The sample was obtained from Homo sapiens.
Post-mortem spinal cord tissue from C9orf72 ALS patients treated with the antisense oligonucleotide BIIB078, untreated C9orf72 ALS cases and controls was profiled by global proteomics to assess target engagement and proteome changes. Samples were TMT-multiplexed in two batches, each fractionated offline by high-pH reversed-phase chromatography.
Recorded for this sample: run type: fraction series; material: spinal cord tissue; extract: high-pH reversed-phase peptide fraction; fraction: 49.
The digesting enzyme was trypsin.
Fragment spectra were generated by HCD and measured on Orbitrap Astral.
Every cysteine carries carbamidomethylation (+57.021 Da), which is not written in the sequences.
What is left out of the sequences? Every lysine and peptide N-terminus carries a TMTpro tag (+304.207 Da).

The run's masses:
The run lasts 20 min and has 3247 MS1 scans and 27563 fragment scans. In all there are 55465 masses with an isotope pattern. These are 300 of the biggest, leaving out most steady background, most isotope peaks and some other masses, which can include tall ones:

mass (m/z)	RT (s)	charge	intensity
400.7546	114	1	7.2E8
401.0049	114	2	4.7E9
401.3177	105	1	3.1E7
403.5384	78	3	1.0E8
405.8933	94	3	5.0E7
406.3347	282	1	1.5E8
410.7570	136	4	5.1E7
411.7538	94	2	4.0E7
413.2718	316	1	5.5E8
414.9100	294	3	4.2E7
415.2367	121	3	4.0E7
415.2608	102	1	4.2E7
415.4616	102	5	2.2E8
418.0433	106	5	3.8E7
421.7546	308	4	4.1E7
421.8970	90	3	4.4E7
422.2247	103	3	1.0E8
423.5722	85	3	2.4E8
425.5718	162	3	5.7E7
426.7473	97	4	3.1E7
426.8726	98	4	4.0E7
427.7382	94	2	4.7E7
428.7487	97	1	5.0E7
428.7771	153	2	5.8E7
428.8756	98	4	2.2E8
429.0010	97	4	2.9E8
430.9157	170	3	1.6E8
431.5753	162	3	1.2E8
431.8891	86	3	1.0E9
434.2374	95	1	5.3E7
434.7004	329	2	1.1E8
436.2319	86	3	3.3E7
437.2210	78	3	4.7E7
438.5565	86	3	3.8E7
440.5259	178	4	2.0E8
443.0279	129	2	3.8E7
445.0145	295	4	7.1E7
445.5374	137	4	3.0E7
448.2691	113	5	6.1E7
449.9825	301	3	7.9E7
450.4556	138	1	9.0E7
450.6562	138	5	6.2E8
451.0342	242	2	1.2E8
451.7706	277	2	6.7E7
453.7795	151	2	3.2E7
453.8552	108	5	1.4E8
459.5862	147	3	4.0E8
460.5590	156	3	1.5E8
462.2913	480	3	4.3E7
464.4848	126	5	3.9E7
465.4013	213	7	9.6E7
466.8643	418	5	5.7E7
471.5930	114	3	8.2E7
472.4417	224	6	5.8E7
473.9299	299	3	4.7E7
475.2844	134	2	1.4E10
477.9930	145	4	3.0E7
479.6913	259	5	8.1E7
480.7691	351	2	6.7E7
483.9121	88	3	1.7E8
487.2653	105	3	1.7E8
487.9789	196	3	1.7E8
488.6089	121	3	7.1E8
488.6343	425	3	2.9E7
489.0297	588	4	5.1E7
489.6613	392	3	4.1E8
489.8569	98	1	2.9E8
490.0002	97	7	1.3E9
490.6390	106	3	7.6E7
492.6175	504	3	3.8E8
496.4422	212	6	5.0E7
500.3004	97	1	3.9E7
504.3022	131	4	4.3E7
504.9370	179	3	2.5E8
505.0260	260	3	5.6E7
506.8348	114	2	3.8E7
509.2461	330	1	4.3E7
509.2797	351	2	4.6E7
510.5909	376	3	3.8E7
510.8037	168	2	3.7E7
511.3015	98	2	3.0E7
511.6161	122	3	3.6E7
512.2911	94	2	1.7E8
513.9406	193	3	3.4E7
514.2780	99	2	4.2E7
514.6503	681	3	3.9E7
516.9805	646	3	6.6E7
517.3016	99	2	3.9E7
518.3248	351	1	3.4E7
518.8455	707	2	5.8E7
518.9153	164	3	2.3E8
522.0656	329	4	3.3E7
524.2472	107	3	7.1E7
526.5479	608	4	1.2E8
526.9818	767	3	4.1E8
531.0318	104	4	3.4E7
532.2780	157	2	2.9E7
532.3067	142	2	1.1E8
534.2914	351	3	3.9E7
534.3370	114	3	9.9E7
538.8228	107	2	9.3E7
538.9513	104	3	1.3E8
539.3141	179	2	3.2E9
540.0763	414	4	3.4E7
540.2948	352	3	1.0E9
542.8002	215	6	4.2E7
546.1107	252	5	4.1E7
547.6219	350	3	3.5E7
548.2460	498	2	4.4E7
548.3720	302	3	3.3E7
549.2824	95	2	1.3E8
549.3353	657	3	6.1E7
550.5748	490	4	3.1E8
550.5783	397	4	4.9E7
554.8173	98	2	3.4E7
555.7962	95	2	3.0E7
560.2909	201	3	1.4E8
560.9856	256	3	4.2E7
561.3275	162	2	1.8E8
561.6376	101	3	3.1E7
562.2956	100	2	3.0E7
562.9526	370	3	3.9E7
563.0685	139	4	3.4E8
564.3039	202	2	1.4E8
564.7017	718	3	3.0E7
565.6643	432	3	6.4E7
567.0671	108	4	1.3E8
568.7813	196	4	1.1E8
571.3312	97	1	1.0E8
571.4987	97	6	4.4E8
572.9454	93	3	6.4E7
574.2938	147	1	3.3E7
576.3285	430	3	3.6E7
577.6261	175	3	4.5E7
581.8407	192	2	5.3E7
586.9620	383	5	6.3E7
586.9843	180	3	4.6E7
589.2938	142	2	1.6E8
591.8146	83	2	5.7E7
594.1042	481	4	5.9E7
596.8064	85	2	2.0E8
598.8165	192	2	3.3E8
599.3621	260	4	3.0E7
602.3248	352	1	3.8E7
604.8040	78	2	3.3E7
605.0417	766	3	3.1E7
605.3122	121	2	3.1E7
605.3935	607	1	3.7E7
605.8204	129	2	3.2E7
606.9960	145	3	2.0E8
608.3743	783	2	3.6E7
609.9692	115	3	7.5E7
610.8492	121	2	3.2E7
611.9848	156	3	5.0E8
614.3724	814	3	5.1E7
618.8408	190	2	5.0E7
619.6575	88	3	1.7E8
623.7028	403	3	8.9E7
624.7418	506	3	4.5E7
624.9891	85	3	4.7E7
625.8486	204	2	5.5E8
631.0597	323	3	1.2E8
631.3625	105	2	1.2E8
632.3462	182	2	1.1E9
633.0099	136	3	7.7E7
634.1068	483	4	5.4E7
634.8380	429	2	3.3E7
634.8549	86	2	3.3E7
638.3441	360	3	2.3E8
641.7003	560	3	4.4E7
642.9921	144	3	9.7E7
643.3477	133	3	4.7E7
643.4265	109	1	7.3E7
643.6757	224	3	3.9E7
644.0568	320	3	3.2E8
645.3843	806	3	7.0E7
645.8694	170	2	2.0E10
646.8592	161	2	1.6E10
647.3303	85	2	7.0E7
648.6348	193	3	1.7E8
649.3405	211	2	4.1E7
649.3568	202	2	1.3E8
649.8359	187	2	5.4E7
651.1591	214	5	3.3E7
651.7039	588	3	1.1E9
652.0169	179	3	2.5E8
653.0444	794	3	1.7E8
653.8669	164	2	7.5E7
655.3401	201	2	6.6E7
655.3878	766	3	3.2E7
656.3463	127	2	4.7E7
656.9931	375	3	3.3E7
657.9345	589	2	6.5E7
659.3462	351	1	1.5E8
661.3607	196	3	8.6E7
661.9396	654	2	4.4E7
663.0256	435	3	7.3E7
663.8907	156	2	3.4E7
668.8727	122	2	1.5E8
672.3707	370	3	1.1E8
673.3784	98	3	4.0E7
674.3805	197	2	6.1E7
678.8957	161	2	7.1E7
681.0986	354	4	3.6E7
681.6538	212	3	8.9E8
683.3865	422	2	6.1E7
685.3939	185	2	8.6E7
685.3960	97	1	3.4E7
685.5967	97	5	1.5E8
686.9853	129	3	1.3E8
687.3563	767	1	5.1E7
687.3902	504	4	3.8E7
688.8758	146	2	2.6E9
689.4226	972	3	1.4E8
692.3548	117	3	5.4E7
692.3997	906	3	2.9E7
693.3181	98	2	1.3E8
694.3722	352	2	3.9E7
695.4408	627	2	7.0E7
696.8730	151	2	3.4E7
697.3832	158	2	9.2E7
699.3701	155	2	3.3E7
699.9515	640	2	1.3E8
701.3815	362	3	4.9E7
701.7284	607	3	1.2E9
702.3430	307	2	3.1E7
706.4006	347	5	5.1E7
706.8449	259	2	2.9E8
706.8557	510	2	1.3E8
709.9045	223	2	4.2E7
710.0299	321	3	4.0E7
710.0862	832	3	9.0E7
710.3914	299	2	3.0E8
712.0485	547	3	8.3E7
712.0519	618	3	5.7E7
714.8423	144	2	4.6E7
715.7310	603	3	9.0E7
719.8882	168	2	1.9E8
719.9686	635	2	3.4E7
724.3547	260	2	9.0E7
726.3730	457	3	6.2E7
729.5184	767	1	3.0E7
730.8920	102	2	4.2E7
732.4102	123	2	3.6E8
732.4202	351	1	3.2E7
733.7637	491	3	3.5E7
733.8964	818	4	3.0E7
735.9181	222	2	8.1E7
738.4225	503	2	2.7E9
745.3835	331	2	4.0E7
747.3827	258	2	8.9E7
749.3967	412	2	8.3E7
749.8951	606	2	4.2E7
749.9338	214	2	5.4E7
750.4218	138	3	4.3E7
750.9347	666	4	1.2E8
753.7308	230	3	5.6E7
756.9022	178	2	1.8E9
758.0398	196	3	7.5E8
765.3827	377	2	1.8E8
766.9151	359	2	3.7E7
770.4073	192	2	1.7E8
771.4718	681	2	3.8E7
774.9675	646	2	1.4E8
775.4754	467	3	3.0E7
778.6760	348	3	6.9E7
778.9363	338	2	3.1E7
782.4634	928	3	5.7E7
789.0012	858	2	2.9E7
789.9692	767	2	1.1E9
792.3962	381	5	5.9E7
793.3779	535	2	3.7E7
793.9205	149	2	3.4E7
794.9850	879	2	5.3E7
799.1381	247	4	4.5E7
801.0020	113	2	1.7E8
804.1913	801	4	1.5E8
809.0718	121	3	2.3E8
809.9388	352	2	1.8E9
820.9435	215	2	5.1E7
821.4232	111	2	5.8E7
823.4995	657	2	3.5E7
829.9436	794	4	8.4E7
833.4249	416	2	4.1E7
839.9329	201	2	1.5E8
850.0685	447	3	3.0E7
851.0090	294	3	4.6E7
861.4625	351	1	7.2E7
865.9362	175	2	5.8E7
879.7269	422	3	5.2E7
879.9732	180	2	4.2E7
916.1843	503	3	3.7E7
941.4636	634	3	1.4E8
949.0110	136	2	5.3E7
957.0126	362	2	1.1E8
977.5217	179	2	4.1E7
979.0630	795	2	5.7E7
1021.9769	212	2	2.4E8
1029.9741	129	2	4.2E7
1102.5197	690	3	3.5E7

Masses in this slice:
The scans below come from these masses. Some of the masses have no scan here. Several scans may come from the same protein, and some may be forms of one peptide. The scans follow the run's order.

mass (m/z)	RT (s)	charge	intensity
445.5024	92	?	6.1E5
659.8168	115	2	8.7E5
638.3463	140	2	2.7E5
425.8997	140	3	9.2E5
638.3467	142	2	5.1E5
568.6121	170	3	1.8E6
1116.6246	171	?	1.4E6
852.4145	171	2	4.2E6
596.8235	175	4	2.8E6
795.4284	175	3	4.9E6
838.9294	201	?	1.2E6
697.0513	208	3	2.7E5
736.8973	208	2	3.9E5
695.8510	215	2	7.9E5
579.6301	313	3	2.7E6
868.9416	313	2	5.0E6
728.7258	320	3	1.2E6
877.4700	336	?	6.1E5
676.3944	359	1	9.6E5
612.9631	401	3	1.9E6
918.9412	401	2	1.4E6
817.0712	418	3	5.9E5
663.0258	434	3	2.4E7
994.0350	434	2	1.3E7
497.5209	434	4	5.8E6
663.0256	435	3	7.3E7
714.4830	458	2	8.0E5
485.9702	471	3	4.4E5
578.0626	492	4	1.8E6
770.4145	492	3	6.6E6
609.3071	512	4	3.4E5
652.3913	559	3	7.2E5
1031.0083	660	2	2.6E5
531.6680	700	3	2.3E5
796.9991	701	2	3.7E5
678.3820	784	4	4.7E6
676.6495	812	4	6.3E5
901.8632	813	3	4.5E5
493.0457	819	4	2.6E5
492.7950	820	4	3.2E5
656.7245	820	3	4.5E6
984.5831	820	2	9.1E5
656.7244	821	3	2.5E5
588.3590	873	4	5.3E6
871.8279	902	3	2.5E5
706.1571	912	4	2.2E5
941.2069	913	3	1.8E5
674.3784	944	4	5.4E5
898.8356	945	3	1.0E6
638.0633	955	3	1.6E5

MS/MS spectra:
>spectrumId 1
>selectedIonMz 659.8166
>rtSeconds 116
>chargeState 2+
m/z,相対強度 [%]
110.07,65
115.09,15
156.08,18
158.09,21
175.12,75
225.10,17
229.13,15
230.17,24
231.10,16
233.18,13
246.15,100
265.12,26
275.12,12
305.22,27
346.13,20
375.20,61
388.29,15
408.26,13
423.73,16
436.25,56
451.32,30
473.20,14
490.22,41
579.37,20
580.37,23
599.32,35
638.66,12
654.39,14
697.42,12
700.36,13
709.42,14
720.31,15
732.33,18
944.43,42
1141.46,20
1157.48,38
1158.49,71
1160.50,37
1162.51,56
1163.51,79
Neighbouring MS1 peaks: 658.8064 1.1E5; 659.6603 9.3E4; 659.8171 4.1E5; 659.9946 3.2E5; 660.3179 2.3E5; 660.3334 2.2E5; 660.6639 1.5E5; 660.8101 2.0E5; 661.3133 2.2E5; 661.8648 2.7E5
Best match: MYTEDEAR
Certainty: 99%
Peak labels:
mz,ion
158.09,y1-NH3
175.12,y1
229.13,y2-NH3
231.10,int. TE
246.15,y2
265.12,int. YT
375.20,y3
408.26,a1
436.25,b1
473.20,y4-NH3
490.22,y4
599.32,b2
700.36,b3
720.31,y6
944.43,b5

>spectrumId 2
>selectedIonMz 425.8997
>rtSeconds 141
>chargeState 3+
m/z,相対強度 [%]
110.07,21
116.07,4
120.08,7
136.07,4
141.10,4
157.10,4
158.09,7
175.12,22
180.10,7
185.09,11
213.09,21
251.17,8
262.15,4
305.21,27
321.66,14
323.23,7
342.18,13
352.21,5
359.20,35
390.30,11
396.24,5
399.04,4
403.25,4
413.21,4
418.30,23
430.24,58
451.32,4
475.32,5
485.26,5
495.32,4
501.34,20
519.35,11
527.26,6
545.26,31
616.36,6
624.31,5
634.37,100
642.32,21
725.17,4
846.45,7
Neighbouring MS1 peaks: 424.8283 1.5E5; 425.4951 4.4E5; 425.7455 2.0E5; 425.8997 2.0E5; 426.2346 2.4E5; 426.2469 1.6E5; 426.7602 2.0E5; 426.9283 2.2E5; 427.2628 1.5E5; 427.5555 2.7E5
Best match: LTDPDAPSR
Certainty: 99%
Peak labels:
mz,ion
157.10,int. PS-CO
158.09,y1-NH3
175.12,y1
180.10,y3++
185.09,int. PS
213.09,int. DP
262.15,y2
305.21,intact tag
321.66,y6++
342.18,y3-NH3
359.20,y3
390.30,a1
413.21,y4-NH3
418.30,b1
430.24,y4
501.34,b2-H2O
519.35,b2
527.26,y5-H2O
545.26,y5
616.36,b3-H2O
624.31,y6-H2O
634.37,b3
642.32,y6
846.45,b5

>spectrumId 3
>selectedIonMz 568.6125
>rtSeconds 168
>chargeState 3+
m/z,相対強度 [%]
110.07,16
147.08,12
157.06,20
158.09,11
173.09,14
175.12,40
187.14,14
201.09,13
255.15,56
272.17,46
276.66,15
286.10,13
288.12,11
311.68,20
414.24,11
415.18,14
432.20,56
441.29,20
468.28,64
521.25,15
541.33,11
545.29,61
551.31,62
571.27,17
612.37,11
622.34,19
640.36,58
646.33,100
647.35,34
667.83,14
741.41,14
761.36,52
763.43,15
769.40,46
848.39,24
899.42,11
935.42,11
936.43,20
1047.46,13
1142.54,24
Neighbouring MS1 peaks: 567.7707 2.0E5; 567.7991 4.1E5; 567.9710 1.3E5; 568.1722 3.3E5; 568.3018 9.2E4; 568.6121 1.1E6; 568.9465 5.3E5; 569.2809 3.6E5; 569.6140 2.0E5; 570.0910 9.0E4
Best match: YTAESSDTLCPR
Certainty: 99%
Peak labels:
mz,ion
158.09,y1-NH3
173.09,int. TA
175.12,y1
201.09,int. AE
255.15,y2-NH3
272.17,y2
288.12,int. AES
415.18,y3-NH3
432.20,y3
468.28,b1
541.33,a2
545.29,y4
551.31,b2-H2O
612.37,a3
622.34,b3-H2O
640.36,b3
646.33,y5
761.36,y6
769.40,b4
848.39,y7
935.42,y8

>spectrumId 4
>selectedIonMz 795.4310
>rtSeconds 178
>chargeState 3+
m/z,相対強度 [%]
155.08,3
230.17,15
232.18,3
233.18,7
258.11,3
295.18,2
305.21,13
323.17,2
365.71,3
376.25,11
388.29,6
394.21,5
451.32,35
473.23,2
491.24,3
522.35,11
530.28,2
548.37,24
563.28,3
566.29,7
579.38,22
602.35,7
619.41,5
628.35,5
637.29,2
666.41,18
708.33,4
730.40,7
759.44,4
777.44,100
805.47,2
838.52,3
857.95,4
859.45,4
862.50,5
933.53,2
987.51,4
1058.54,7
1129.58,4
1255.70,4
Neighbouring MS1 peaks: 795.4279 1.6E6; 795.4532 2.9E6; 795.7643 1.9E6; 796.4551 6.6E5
Best match: APEQEQAAPGPAAGGEAPK
Certainty: 99%
Peak labels:
mz,ion
258.11,int. GEA
305.21,intact tag
323.17,int. APGP
376.25,b1
394.21,int. PGPAA
451.32,y1
548.37,y2
602.35,b3
619.41,y3
628.35,y11++
730.40,b4
805.47,y5
859.45,b5
862.50,y6
933.53,y7
987.51,b6
1058.54,b7
1129.58,b8
1255.70,y11

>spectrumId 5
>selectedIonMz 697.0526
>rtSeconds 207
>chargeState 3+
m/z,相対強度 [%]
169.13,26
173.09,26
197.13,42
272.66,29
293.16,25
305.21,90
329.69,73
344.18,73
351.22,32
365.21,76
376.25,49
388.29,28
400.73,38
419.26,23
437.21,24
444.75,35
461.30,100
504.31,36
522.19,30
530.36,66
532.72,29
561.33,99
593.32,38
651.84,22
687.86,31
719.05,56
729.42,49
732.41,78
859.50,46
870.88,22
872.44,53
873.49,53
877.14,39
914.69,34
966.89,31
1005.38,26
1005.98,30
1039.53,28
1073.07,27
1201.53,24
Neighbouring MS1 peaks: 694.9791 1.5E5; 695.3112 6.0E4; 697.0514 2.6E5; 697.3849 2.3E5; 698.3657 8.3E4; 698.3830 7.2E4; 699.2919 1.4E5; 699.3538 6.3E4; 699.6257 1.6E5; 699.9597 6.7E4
Best match: AQGPAASAEEPKPVE
Certainty: 80%
Peak labels:
mz,ion
305.21,intact tag
344.18,y3
376.25,b1
504.31,b2
561.33,b3
593.32,y8-NH3++
729.42,b5
873.49,b12++

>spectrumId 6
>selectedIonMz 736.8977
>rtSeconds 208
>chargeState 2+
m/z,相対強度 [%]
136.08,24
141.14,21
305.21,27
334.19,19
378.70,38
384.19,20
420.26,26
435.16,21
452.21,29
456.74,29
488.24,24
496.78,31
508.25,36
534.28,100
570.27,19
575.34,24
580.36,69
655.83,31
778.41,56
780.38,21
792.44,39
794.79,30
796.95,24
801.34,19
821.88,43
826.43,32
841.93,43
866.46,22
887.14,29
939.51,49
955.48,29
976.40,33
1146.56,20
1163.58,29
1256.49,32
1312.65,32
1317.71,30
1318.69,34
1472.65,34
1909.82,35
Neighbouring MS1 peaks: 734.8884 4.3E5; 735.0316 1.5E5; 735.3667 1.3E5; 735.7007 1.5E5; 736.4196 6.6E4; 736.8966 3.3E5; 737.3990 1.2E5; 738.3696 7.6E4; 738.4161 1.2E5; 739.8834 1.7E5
Best match: NDFPDEK
Certainty: 98%
Peak labels:
mz,ion
305.21,intact tag
534.28,b2
580.36,y2
778.41,b4
792.44,y4
939.51,y5

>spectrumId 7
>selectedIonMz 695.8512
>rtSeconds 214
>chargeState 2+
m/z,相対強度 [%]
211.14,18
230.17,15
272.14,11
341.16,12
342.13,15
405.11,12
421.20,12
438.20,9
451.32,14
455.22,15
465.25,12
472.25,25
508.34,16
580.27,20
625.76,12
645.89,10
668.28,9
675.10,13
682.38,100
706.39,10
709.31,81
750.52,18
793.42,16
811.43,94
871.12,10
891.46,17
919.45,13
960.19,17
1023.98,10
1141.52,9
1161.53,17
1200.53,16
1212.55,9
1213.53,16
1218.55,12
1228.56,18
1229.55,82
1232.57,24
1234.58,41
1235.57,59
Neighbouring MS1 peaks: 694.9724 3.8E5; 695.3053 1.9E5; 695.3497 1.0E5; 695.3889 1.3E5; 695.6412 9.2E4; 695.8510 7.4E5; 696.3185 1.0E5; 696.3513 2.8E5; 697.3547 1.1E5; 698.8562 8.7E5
Best match: CDEPILSN[Ammonia-loss]R
Certainty: 70%
Peak labels:
mz,ion
211.14,int. PI
272.14,y2
341.16,y3-H2O
342.13,int. DEP
455.22,y4-NH3
465.25,b1
472.25,y4
580.27,b2
682.38,y6
709.31,b3
793.42,y7-H2O
811.43,y7
891.46,a5
919.45,b5

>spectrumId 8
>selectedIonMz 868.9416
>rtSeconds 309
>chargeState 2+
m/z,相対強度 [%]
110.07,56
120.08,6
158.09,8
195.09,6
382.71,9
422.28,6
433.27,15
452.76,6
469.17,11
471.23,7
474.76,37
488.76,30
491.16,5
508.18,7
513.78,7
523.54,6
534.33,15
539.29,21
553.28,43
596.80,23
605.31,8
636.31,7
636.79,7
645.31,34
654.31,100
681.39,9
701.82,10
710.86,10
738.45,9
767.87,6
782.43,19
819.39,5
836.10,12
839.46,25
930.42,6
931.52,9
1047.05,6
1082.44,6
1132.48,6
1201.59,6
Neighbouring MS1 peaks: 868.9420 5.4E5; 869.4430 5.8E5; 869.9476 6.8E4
Best match: QTFTGHESDINAI
Certainty: 99%
Peak labels:
mz,ion
110.07,imm H
120.08,imm F
195.09,int. GH
433.27,b1
469.17,int. HESD
488.76,b6++
534.33,b2
553.28,b7++
596.80,b8++
645.31,b9-H2O++
654.31,b9++
681.39,b3
710.86,b10++
767.87,b11++
782.43,b4
839.46,b5

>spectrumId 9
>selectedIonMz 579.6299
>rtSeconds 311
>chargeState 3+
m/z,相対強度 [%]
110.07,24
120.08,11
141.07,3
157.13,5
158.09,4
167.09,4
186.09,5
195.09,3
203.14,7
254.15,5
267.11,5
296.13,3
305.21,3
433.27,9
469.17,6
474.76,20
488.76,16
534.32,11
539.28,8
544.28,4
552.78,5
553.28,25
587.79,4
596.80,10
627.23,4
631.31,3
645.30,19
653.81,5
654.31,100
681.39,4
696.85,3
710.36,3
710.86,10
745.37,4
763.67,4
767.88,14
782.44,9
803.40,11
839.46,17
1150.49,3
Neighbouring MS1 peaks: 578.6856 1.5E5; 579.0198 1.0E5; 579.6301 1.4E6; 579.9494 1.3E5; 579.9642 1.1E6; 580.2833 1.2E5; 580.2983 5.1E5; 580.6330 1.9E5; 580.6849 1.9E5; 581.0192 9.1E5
Same neutral mass as scan 8, in a different charge state and at about the same time. The peaks in common include that scan's b4, b5, b6++, b7++, b8++, b9++, b10++ and b11++.
Best match: QTFTGHESDINAI
Certainty: 99%
Peak labels:
mz,ion
110.07,imm H
120.08,imm F
158.09,int. NA-CO
167.09,int. GH-CO
186.09,int. NA
195.09,int. GH
203.14,y2
267.11,int. HE
296.13,int. TGH
305.21,intact tag
433.27,b1
469.17,int. HESD
488.76,b6++
534.32,b2
544.28,b7-H2O++
553.28,b7++
587.79,b8-H2O++
596.80,b8++
645.30,b9-H2O++
654.31,b9++
681.39,b3
710.86,b10++
767.88,b11++
782.44,b4
803.40,b12++
839.46,b5

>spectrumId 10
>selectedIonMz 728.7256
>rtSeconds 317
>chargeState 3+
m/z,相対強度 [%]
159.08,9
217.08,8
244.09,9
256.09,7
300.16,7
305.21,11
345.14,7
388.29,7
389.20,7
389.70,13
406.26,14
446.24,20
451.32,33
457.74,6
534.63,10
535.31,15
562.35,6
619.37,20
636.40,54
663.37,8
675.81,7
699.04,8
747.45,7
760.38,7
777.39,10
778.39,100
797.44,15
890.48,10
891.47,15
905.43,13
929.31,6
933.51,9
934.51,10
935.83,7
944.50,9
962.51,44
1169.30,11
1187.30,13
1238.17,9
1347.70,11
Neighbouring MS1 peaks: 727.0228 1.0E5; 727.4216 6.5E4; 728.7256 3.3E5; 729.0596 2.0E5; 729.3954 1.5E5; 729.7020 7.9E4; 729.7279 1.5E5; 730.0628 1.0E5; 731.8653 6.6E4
Best match: TEQDLALGTDAEGQK
Certainty: 99%
Peak labels:
mz,ion
159.08,int. GT
217.08,int. TD
244.09,int. QD
300.16,int. DLA
305.21,intact tag
345.14,int. GTDA
406.26,b1
451.32,y1
535.31,b2
562.35,y2-NH3
619.37,y3-NH3
636.40,y3
663.37,b3
760.38,b4-H2O
778.39,b4
891.47,b5
933.51,y6-H2O
934.51,a6
944.50,b6-H2O
962.51,b6

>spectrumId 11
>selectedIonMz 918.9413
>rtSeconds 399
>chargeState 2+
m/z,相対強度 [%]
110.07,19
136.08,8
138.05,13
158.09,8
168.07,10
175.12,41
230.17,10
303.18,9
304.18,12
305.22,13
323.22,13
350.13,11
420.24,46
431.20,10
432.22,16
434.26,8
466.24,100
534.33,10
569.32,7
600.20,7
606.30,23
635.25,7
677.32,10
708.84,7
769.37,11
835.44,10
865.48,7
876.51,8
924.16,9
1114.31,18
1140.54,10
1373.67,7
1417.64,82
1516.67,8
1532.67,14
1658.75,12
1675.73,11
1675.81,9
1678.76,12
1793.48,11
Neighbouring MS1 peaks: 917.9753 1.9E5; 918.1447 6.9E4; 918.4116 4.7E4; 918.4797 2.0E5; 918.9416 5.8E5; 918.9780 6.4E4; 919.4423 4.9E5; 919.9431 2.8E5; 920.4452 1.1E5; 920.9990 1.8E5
Best match: N[Deamidated]GEYLCTLDYQR
Certainty: 99%
Peak labels:
mz,ion
136.08,imm Y
158.09,y1-NH3
175.12,y1
303.18,y2
305.22,intact tag
350.13,int. GEY
420.24,b1
466.24,y3
606.30,b3
677.32,y5-NH3
769.37,b4
1417.64,y11

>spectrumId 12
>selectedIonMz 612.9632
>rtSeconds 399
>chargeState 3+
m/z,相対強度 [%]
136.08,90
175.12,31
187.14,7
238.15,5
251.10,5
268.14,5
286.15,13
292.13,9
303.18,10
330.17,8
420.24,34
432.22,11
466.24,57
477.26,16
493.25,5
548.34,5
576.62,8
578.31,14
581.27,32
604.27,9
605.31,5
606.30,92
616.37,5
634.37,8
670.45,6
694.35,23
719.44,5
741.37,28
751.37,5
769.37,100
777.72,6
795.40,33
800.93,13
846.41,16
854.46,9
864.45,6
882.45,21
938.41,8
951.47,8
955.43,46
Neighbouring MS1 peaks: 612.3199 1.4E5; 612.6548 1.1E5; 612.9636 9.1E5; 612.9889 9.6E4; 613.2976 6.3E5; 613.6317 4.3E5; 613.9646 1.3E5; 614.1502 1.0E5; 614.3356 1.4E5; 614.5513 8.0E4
The same neutral mass as scan 11, in a different charge state and at about the same time. Shared peaks include that scan's b1, b3, b4, y1, y2 and y3.
Best match: N[Deamidated]GEYLCTLDYQR
Certainty: 99%
Peak labels:
mz,ion
136.08,imm Y
175.12,y1
286.15,y2-NH3
292.13,int. YQ
303.18,y2
330.17,int. TLD
420.24,b1
466.24,y3
477.26,b2
578.31,a3
581.27,y4
606.30,b3
694.35,y5
741.37,a4
769.37,b4
795.40,y6
854.46,a5
864.45,b5-H2O
882.45,b5
938.41,y7-NH3
955.43,y7

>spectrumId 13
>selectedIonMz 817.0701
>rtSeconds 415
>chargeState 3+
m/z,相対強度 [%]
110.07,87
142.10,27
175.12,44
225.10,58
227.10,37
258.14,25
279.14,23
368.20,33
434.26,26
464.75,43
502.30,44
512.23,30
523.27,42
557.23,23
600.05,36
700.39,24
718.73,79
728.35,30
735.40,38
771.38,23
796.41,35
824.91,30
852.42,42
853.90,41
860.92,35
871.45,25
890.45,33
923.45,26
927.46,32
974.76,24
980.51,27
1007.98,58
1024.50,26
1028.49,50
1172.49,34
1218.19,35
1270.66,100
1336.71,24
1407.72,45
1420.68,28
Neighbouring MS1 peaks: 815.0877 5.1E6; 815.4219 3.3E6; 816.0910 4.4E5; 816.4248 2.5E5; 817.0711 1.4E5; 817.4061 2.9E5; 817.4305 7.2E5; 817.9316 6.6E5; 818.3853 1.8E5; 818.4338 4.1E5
Best match: EM[Oxidation]FAQDHPEVNSLEEVVR
Certainty: 90%
Peak labels:
mz,ion
110.07,imm H
175.12,y1
434.26,b1
502.30,y4
728.35,b3
735.40,b4-CH4SO
852.42,y15-H2O++
927.46,b5
1270.66,y11
1407.72,y12

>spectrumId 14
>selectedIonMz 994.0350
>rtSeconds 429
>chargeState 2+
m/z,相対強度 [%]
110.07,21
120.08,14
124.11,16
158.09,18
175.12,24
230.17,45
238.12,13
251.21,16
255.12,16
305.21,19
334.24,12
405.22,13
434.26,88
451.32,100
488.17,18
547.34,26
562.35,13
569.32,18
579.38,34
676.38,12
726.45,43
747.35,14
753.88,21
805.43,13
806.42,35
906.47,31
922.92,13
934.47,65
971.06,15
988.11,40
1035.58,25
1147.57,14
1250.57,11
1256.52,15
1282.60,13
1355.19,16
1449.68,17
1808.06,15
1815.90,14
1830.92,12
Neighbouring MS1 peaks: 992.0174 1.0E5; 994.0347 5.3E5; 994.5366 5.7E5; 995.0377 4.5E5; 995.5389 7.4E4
Best match: ELEEEVNNFQK
Certainty: 99%
Peak labels:
mz,ion
120.08,imm F
305.21,intact tag
434.26,b1
451.32,y1
547.34,b2
562.35,y2-NH3
579.38,y2
676.38,b3
726.45,y3
805.43,b4
906.47,a5
934.47,b5
1147.57,b7

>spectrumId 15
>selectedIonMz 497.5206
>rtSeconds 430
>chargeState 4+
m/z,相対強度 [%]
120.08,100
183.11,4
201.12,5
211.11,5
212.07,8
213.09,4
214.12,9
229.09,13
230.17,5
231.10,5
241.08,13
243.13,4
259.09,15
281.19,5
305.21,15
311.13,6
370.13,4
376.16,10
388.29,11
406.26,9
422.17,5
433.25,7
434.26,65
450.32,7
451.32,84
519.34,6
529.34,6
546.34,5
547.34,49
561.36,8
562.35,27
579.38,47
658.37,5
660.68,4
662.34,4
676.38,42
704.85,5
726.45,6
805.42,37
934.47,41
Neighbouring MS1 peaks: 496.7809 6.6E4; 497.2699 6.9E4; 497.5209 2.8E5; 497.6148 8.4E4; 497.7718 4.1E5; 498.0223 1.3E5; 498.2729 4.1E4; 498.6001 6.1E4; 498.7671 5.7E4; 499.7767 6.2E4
The same neutral mass as scan 14, at another charge and at about the same time. Shared peaks include that scan's b1, b2, b3, b4, b5, y1 and y2.
Best match: ELEEEVNNFQK
Certainty: 99%
Peak labels:
mz,ion
120.08,imm F
214.12,int. VN
229.09,int. NN
231.10,int. EE-CO
241.08,int. EE-H2O
243.13,int. LE
259.09,int. EE
305.21,intact tag
376.16,int. NNF
406.26,a1
434.26,b1
451.32,y1
519.34,a2
547.34,b2
561.36,y2-H2O
562.35,y2-NH3
579.38,y2
658.37,b3-H2O
676.38,b3
805.42,b4
934.47,b5

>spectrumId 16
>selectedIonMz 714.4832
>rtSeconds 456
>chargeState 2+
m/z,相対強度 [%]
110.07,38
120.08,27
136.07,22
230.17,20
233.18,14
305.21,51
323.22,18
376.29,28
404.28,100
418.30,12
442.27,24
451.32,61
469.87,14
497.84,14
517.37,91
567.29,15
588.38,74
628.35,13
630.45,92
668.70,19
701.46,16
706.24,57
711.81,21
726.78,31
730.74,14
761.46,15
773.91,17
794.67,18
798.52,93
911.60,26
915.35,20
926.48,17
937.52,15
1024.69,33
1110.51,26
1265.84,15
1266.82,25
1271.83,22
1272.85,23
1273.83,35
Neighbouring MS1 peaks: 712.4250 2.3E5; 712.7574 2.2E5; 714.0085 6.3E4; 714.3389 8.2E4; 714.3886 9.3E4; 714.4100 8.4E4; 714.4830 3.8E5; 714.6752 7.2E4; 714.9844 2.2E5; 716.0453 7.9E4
Best match: VLLPLHK
Certainty: 99%
Peak labels:
mz,ion
110.07,imm H
305.21,intact tag
376.29,a1
404.28,b1
451.32,y1
517.37,b2
588.38,y2
630.45,b3
701.46,y3
798.52,y4
911.60,y5
1024.69,y6

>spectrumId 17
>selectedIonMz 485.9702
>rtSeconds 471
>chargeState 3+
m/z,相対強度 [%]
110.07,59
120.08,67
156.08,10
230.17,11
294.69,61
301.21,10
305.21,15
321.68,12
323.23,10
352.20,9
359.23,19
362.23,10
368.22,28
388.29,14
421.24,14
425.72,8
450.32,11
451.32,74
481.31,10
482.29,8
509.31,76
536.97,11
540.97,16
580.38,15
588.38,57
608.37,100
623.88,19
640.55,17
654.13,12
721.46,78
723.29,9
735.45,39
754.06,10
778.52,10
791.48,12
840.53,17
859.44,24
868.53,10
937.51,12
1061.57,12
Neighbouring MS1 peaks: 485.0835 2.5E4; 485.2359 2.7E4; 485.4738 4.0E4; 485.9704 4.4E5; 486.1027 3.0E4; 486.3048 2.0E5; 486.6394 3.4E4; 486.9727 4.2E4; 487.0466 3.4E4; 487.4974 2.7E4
Best match: GFVLFHK
Certainty: 99%
Peak labels:
mz,ion
110.07,imm H
120.08,imm F
294.69,y2++
305.21,intact tag
362.23,b1
368.22,y3++
451.32,y1
481.31,a2
509.31,b2
580.38,a3
588.38,y2
608.37,b3
721.46,b4
735.45,y3
840.53,a5
868.53,b5

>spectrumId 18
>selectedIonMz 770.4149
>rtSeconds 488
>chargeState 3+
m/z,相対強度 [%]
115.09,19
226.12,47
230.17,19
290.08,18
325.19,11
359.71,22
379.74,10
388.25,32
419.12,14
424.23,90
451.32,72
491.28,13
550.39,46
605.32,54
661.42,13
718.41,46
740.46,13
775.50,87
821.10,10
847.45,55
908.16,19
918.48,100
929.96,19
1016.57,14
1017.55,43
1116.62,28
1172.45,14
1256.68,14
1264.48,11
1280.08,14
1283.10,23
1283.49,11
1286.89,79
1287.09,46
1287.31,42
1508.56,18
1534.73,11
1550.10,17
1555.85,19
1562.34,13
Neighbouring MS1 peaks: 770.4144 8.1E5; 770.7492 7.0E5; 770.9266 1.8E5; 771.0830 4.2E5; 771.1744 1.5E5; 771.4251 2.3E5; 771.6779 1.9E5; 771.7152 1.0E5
Best match: GENLEAVVCEEPQVK
Certainty: 99%
Peak labels:
mz,ion
226.12,int. PQ
290.08,int. CE
325.19,int. PQV
379.74,y4-NH3++
388.25,y4++
419.12,int. CEE
451.32,y1
491.28,b2
550.39,y2
605.32,b3
661.42,y3-NH3
718.41,b4
775.50,y4
847.45,b5
918.48,b6
1016.57,y6-NH3
1017.55,b7
1116.62,b8
1534.73,b11

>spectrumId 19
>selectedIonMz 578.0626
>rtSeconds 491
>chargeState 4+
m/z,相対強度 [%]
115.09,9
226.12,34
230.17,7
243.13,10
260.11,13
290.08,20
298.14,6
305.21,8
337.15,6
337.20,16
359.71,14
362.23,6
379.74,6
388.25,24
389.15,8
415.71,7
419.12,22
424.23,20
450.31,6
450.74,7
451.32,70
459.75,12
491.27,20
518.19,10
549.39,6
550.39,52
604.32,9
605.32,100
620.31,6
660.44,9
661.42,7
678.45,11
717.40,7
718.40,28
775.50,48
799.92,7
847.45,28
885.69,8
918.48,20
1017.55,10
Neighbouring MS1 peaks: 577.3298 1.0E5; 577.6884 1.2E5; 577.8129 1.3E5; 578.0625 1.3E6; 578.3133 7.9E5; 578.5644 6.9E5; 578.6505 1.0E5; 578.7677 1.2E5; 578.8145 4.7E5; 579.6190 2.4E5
The same neutral mass as scan 18, at another charge and at about the same time. The peaks in common include scan 18's b4, b5, b6, b7, y1, y2, y4 and y4++.
Best match: GENLEAVVCEEPQVK
Certainty: 99%
Peak labels:
mz,ion
226.12,int. PQ
243.13,int. LE
260.11,int. VC
290.08,int. CE
305.21,intact tag
362.23,b1
379.74,y4-NH3++
388.25,y4++
389.15,int. VCE
419.12,int. CEE
451.32,y1
491.27,b2
518.19,int. VCEE
550.39,y2
605.32,b3
660.44,y3-H2O
661.42,y3-NH3
678.45,y3
718.40,b4
775.50,y4
847.45,b5
918.48,b6
1017.55,b7

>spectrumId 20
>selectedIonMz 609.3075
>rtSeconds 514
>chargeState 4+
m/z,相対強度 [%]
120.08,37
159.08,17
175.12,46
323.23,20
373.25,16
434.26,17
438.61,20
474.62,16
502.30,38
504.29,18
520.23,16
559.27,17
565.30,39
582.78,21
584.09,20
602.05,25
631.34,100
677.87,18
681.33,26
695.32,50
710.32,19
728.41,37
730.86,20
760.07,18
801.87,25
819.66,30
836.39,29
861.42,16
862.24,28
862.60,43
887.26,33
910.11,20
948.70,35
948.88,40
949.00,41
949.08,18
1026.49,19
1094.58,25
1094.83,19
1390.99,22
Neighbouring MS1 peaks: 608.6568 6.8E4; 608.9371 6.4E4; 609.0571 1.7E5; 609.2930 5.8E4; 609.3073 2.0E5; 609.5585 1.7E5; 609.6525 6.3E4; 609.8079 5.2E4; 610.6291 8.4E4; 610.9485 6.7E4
Best match: EMFAQDHPEVNSLEEVVR via the M+1 peak
Certainty: 99%
Peak labels:
mz,ion
120.08,imm F
175.12,y1
373.25,y3
434.26,b1
502.30,y4
565.30,b2
631.34,y5
695.32,b9++
801.87,b11++
836.39,b12-H2O++
861.42,y15++
1026.49,b6

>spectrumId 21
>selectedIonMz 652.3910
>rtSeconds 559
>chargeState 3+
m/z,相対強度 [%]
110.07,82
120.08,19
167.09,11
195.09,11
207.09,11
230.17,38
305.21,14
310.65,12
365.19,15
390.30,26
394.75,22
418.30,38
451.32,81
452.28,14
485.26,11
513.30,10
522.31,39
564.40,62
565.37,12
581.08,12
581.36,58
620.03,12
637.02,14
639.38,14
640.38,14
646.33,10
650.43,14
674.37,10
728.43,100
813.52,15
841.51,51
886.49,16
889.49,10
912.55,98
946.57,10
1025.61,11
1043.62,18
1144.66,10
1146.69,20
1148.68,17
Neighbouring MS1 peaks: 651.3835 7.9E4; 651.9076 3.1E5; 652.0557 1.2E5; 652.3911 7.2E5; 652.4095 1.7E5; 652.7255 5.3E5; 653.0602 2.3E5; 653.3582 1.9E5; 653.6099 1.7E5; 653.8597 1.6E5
Best match: LYFIAPTGHSLK
Certainty: 99%
Peak labels:
mz,ion
110.07,imm H
120.08,imm F
167.09,int. GH-CO
195.09,int. GH
305.21,intact tag
390.30,a1
394.75,y4++
418.30,b1
451.32,y1
513.30,y7-H2O++
522.31,y7++
564.40,y2
581.36,b2
728.43,b3
813.52,a4
841.51,b4
912.55,b5
1025.61,y7-H2O
1043.62,y7

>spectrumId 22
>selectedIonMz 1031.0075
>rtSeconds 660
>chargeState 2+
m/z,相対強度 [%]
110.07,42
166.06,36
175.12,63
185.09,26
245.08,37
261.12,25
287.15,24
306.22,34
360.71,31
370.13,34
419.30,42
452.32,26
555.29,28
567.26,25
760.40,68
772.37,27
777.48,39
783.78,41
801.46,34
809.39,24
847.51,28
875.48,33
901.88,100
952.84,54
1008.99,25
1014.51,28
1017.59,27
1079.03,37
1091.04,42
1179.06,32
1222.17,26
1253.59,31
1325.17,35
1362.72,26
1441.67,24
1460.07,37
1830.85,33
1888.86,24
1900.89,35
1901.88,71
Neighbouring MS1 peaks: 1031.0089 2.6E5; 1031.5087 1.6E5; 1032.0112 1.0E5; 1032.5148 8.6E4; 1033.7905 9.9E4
Best match: LEFDFTEDTGNIEAR
Certainty: 60%
Peak labels:
mz,ion
175.12,y1
760.40,y7
1441.67,b10-H2O

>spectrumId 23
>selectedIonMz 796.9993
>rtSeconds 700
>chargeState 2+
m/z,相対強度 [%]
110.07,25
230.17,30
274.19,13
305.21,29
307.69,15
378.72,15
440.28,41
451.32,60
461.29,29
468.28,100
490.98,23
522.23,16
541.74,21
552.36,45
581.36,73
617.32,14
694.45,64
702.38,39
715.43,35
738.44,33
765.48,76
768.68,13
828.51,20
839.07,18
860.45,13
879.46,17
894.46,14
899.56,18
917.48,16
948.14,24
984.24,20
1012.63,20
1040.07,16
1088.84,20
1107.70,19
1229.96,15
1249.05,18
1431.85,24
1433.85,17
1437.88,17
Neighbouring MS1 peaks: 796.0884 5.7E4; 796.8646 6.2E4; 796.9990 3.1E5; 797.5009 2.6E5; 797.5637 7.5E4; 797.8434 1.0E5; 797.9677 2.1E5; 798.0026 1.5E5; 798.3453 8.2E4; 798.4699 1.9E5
Best match: YLIALYTK
Certainty: 99%
Peak labels:
mz,ion
305.21,intact tag
440.28,a1
451.32,y1
468.28,b1
552.36,y2
581.36,b2
694.45,b3
715.43,y3
765.48,b4
828.51,y4
1012.63,y6
1107.70,y7-H2O

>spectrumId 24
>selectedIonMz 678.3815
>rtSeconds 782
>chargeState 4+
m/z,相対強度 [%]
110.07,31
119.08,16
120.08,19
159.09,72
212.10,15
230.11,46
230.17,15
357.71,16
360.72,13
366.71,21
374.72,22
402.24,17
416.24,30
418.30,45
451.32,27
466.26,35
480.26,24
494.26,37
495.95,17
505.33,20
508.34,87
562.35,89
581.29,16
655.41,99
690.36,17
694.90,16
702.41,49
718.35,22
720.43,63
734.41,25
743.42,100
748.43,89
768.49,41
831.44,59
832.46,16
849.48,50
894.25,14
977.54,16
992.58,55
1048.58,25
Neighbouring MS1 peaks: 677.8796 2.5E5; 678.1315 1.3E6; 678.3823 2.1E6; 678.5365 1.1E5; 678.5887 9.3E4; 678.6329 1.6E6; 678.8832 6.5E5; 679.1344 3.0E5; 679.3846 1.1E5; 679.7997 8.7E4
Best match: ISGWTQALPDM[Oxidation]VVSHLFGK
Certainty: 75%
Alternatives: ISGWTQALP[Oxidation]DMVVSHLFGK (15%)
Peak labels for the leading candidate:
mz,ion
110.07,imm H
120.08,imm F
159.09,imm W
212.10,int. TQ-H2O
230.11,int. TQ
418.30,b1
451.32,y1
505.33,b2
508.34,y2
562.35,b3
655.41,y3
720.43,a4
748.43,b4
768.49,y4
849.48,b5
977.54,b6
992.58,y6
1048.58,b7

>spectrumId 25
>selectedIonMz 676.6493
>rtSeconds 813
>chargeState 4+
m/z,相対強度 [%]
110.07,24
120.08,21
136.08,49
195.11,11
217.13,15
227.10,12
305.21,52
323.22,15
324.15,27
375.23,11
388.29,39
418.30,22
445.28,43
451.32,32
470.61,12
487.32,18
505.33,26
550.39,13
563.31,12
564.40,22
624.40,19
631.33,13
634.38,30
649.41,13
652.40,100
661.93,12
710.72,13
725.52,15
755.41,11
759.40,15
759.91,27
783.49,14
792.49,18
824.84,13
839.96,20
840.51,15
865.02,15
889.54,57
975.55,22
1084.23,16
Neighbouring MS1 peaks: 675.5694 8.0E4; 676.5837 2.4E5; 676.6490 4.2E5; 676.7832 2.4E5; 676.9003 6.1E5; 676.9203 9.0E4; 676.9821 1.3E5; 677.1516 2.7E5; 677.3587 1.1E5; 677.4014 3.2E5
Best match: ISFPPEYPFKPPMIK
Certainty: 99%
Peak labels:
mz,ion
120.08,imm F
136.08,imm Y
195.11,int. PP
227.10,int. PE
305.21,intact tag
324.15,int. PPE
418.30,b1
445.28,y5++
451.32,y1
487.32,b2-H2O
505.33,b2
564.40,y2
624.40,a3
634.38,b3-H2O
652.40,b3
783.49,y8++
792.49,y4
865.02,y9++
889.54,y5
975.55,b6

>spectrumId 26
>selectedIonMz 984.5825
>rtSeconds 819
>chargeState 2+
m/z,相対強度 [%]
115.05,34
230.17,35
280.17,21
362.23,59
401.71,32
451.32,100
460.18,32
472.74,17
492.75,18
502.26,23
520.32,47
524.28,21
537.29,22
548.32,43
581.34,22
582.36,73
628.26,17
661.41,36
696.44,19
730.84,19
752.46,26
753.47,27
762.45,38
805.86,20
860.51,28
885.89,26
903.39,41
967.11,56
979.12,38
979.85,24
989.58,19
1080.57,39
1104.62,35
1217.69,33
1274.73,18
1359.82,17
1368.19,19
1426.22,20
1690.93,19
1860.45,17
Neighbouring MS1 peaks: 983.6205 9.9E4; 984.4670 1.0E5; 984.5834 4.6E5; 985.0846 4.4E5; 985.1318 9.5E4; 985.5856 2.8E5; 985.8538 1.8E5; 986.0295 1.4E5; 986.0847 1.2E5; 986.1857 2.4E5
Best match: GWLTINNIGIMK
Certainty: 99%
Peak labels:
mz,ion
362.23,b1
451.32,y1
520.32,a2
548.32,b2
582.36,y2
661.41,b3
752.46,y4
762.45,b4
989.58,b6

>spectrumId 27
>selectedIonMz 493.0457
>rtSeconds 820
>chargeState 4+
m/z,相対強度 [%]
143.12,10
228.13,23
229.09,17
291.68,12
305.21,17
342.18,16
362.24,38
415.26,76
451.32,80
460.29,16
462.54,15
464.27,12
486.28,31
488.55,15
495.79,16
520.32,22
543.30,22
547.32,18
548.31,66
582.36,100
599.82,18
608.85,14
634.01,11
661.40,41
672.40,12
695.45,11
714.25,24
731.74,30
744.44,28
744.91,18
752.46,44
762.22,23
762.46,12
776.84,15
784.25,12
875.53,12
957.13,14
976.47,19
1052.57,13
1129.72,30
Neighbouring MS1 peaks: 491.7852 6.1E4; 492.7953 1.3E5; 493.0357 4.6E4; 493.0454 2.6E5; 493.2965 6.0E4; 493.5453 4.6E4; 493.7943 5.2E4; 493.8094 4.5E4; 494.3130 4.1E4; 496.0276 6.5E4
Best match: GWLTINNIGIMK via the M+1 peak
Certainty: 99%
Peak labels:
mz,ion
228.13,int. IN
229.09,int. NN
291.68,y2++
305.21,intact tag
342.18,int. INN
362.24,b1
451.32,y1
520.32,a2
547.32,y7++
548.31,b2
582.36,y2
661.40,b3
695.45,y3
744.44,b4-H2O
752.46,y4
875.53,b5

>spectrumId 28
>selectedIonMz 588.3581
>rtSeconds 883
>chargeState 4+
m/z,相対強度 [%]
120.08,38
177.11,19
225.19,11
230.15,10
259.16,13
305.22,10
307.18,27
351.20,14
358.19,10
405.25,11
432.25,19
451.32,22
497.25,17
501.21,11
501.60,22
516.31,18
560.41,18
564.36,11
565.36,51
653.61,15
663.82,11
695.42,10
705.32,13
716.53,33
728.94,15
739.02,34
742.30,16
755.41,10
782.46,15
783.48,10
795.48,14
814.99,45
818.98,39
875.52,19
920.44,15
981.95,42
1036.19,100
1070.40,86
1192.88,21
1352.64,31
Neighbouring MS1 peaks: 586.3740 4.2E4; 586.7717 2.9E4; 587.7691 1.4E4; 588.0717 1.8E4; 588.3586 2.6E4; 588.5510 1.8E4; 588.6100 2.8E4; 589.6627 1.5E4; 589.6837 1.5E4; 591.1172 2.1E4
Best match: GPGPLGPGAPPPLLFLNK
Certainty: 60%
Peak labels:
mz,ion
120.08,imm F
451.32,y1
516.31,b3
565.36,y2
783.48,b6

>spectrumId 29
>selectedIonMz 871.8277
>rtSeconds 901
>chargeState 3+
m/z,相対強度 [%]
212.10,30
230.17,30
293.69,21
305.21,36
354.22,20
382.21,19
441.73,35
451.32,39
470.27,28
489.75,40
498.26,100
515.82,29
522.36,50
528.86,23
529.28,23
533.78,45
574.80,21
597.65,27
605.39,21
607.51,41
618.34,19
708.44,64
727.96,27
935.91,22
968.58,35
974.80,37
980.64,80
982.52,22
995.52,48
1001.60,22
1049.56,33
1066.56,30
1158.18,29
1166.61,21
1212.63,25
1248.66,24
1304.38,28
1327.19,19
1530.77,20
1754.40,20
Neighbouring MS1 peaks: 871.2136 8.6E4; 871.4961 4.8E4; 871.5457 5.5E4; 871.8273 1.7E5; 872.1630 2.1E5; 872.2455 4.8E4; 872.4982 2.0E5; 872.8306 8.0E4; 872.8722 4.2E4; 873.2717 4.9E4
Best match: M[Oxidation]TNTNLAVVFGPNLLWAK
Certainty: 90%
Peak labels:
mz,ion
305.21,intact tag
451.32,y1
522.36,y2
708.44,y3
995.52,b6
1066.56,b7

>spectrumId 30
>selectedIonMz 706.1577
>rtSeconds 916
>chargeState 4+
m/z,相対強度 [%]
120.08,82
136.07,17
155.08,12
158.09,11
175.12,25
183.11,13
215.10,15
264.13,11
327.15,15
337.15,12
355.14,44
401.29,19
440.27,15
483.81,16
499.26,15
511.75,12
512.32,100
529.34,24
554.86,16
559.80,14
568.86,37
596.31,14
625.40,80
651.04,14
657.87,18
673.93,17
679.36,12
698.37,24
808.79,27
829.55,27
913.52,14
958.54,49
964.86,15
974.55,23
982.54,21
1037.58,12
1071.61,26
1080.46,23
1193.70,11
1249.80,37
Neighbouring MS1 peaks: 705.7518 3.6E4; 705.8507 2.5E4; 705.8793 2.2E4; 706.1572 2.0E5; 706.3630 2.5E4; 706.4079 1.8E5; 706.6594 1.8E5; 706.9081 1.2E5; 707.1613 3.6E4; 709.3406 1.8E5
Best match: LQLGIHGLIPPCFLSQDVQLLR
Certainty: 99%
Peak labels:
mz,ion
120.08,imm F
158.09,y1-NH3
175.12,y1
215.10,int. DV
355.14,int. PPC
401.29,y3
483.81,b6++
512.32,b7++
529.34,y4
568.86,b8++
625.40,b9++
673.93,b10++
829.55,b5
958.54,y8
1071.61,y9
1249.80,b9

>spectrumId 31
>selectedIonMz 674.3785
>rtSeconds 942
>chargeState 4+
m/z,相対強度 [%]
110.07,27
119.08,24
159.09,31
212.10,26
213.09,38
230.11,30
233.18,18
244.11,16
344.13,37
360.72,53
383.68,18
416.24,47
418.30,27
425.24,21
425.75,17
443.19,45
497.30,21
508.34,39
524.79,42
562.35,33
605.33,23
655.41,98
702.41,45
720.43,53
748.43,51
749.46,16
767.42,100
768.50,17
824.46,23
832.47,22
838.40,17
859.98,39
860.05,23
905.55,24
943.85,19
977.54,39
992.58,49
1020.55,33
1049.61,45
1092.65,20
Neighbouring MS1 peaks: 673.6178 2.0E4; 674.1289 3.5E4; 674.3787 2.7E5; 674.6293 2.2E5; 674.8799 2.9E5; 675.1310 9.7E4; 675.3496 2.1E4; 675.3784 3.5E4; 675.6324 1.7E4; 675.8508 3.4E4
Best match: ISGWTQALPDMVVSHLFGK
Certainty: 99%
Peak labels:
mz,ion
110.07,imm H
159.09,imm W
212.10,int. TQ-H2O
213.09,int. PD
230.11,int. TQ
244.11,int. GW
344.13,int. PDM
418.30,b1
443.19,int. PDMV
508.34,y2
562.35,b3
655.41,y3
748.43,b4
767.42,y11++
768.50,y4
905.55,y5
977.54,b6
992.58,y6
1020.55,b16++

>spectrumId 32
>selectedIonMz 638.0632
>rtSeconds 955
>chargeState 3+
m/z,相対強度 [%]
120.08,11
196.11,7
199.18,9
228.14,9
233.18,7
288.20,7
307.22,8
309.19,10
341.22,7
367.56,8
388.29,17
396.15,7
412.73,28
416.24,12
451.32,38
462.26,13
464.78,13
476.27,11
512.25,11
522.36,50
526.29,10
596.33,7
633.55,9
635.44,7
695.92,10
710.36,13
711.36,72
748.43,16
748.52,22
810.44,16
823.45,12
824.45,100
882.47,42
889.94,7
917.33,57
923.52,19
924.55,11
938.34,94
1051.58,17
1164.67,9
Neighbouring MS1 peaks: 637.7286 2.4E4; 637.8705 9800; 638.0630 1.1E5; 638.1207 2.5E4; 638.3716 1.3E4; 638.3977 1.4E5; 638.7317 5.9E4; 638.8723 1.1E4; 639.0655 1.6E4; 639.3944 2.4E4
Best match: GYADIVQLLLAK
Certainty: 99%
Peak labels:
mz,ion
228.14,int. VQ
341.22,int. IVQ
451.32,y1
522.36,y2
596.33,b3
635.44,y3
711.36,b4
748.52,y4
824.45,b5
923.52,b6
1051.58,b7
1164.67,b8

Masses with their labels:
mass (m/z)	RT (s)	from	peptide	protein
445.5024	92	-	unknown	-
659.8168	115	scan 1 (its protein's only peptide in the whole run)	MYTEDEAR	ACYP2 (rests on one peptide)
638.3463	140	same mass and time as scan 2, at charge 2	LTDPDAPSR	PEBP1
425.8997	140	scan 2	LTDPDAPSR	PEBP1
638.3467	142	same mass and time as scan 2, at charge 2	LTDPDAPSR	PEBP1
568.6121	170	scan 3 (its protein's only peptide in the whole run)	YTAESSDTLCPR	IARS2 (rests on one peptide)
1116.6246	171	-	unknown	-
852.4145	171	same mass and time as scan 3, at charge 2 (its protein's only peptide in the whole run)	YTAESSDTLCPR	IARS2 (rests on one peptide)
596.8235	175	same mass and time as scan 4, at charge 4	APEQEQAAPGPAAGGEAPK	BASP1
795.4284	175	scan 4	APEQEQAAPGPAAGGEAPK	BASP1
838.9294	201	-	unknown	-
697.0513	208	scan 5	AQGPAASAEEPKPVE (uncertain)	BASP1, if the peptide is right
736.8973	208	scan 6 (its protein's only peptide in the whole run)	NDFPDEK	GDE1 (rests on one peptide)
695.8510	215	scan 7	CDEPILSN[Ammonia-loss]R (uncertain)	PEBP1, if the peptide is right
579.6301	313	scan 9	QTFTGHESDINAI	GNB1 (or a close relative)
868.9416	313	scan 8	QTFTGHESDINAI	GNB1 (or a close relative)
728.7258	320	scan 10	TEQDLALGTDAEGQK	STXBP3
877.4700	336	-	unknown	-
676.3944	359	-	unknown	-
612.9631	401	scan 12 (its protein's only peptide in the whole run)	N[Deamidated]GEYLCTLDYQR	ABLIM1 (rests on one peptide)
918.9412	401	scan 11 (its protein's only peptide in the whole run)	N[Deamidated]GEYLCTLDYQR	ABLIM1 (rests on one peptide)
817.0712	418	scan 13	EM[Oxidation]FAQDHPEVNSLEEVVR	ME3
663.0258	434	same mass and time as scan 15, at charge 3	ELEEEVNNFQK	SEPTIN11
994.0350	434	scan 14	ELEEEVNNFQK	SEPTIN11
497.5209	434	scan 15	ELEEEVNNFQK	SEPTIN11
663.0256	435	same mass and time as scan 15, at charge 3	ELEEEVNNFQK	SEPTIN11
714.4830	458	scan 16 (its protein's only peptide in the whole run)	VLLPLHK	PPP2R5D (or a close relative) (rests on one peptide)
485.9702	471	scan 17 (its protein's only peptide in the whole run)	GFVLFHK	NTRK2 (rests on one peptide)
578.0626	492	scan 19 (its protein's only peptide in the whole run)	GENLEAVVCEEPQVK	CD99L2 (rests on one peptide)
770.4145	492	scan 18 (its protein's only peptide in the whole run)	GENLEAVVCEEPQVK	CD99L2 (rests on one peptide)
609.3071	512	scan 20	EMFAQDHPEVNSLEEVVR via the M+1 peak	ME3
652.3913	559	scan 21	LYFIAPTGHSLK	SEPTIN11 (or a close relative)
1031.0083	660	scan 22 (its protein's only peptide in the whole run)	LEFDFTEDTGNIEAR (uncertain)	TACC1, if the peptide is right (rests on one peptide)
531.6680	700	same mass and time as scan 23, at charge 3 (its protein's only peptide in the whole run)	YLIALYTK	IRS2 (rests on one peptide)
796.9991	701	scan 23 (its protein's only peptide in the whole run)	YLIALYTK	IRS2 (rests on one peptide)
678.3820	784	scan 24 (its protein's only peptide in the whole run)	ISGWTQALPDM[Oxidation]VVSHLFGK (site uncertain)	NDRG1 (rests on one peptide)
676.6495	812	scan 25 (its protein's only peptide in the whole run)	ISFPPEYPFKPPMIK	UBE2L6 (rests on one peptide)
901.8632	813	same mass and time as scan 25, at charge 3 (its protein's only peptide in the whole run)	ISFPPEYPFKPPMIK	UBE2L6 (rests on one peptide)
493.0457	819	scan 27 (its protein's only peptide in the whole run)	GWLTINNIGIMK via the M+1 peak	DNM1 (rests on one peptide)
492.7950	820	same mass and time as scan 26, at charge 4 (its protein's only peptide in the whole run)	GWLTINNIGIMK	DNM1 (rests on one peptide)
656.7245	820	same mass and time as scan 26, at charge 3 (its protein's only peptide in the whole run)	GWLTINNIGIMK	DNM1 (rests on one peptide)
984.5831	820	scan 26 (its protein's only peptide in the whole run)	GWLTINNIGIMK	DNM1 (rests on one peptide)
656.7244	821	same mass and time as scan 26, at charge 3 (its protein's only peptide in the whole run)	GWLTINNIGIMK	DNM1 (rests on one peptide)
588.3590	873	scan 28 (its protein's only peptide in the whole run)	GPGPLGPGAPPPLLFLNK (uncertain)	RTN1, if the peptide is right (rests on one peptide)
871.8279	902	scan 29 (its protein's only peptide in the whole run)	M[Oxidation]TNTNLAVVFGPNLLWAK	ARHGAP1 (rests on one peptide)
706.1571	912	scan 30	LQLGIHGLIPPCFLSQDVQLLR	ME3
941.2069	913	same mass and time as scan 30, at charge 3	LQLGIHGLIPPCFLSQDVQLLR	ME3
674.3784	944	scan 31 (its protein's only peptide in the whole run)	ISGWTQALPDMVVSHLFGK	NDRG1 (rests on one peptide)
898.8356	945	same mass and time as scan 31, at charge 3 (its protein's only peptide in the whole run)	ISGWTQALPDMVVSHLFGK	NDRG1 (rests on one peptide)
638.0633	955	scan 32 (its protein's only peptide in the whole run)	GYADIVQLLLAK	OSTF1 (rests on one peptide)

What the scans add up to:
- Scans 13, 20 and 30: 2 peptides of NADP-dependent malic enzyme, mitochondrial (ME3, Q16798). These scans cover residues 71-92 and 387-404 of its 604 residues.
- Scans 14, 15 and 21: 2 peptides of Septin-11 (SEPTIN11, Q9NVA2). These scans cover residues 151-162 and 387-397 of its 429 residues. 1 of the peptides could also come from a close relative.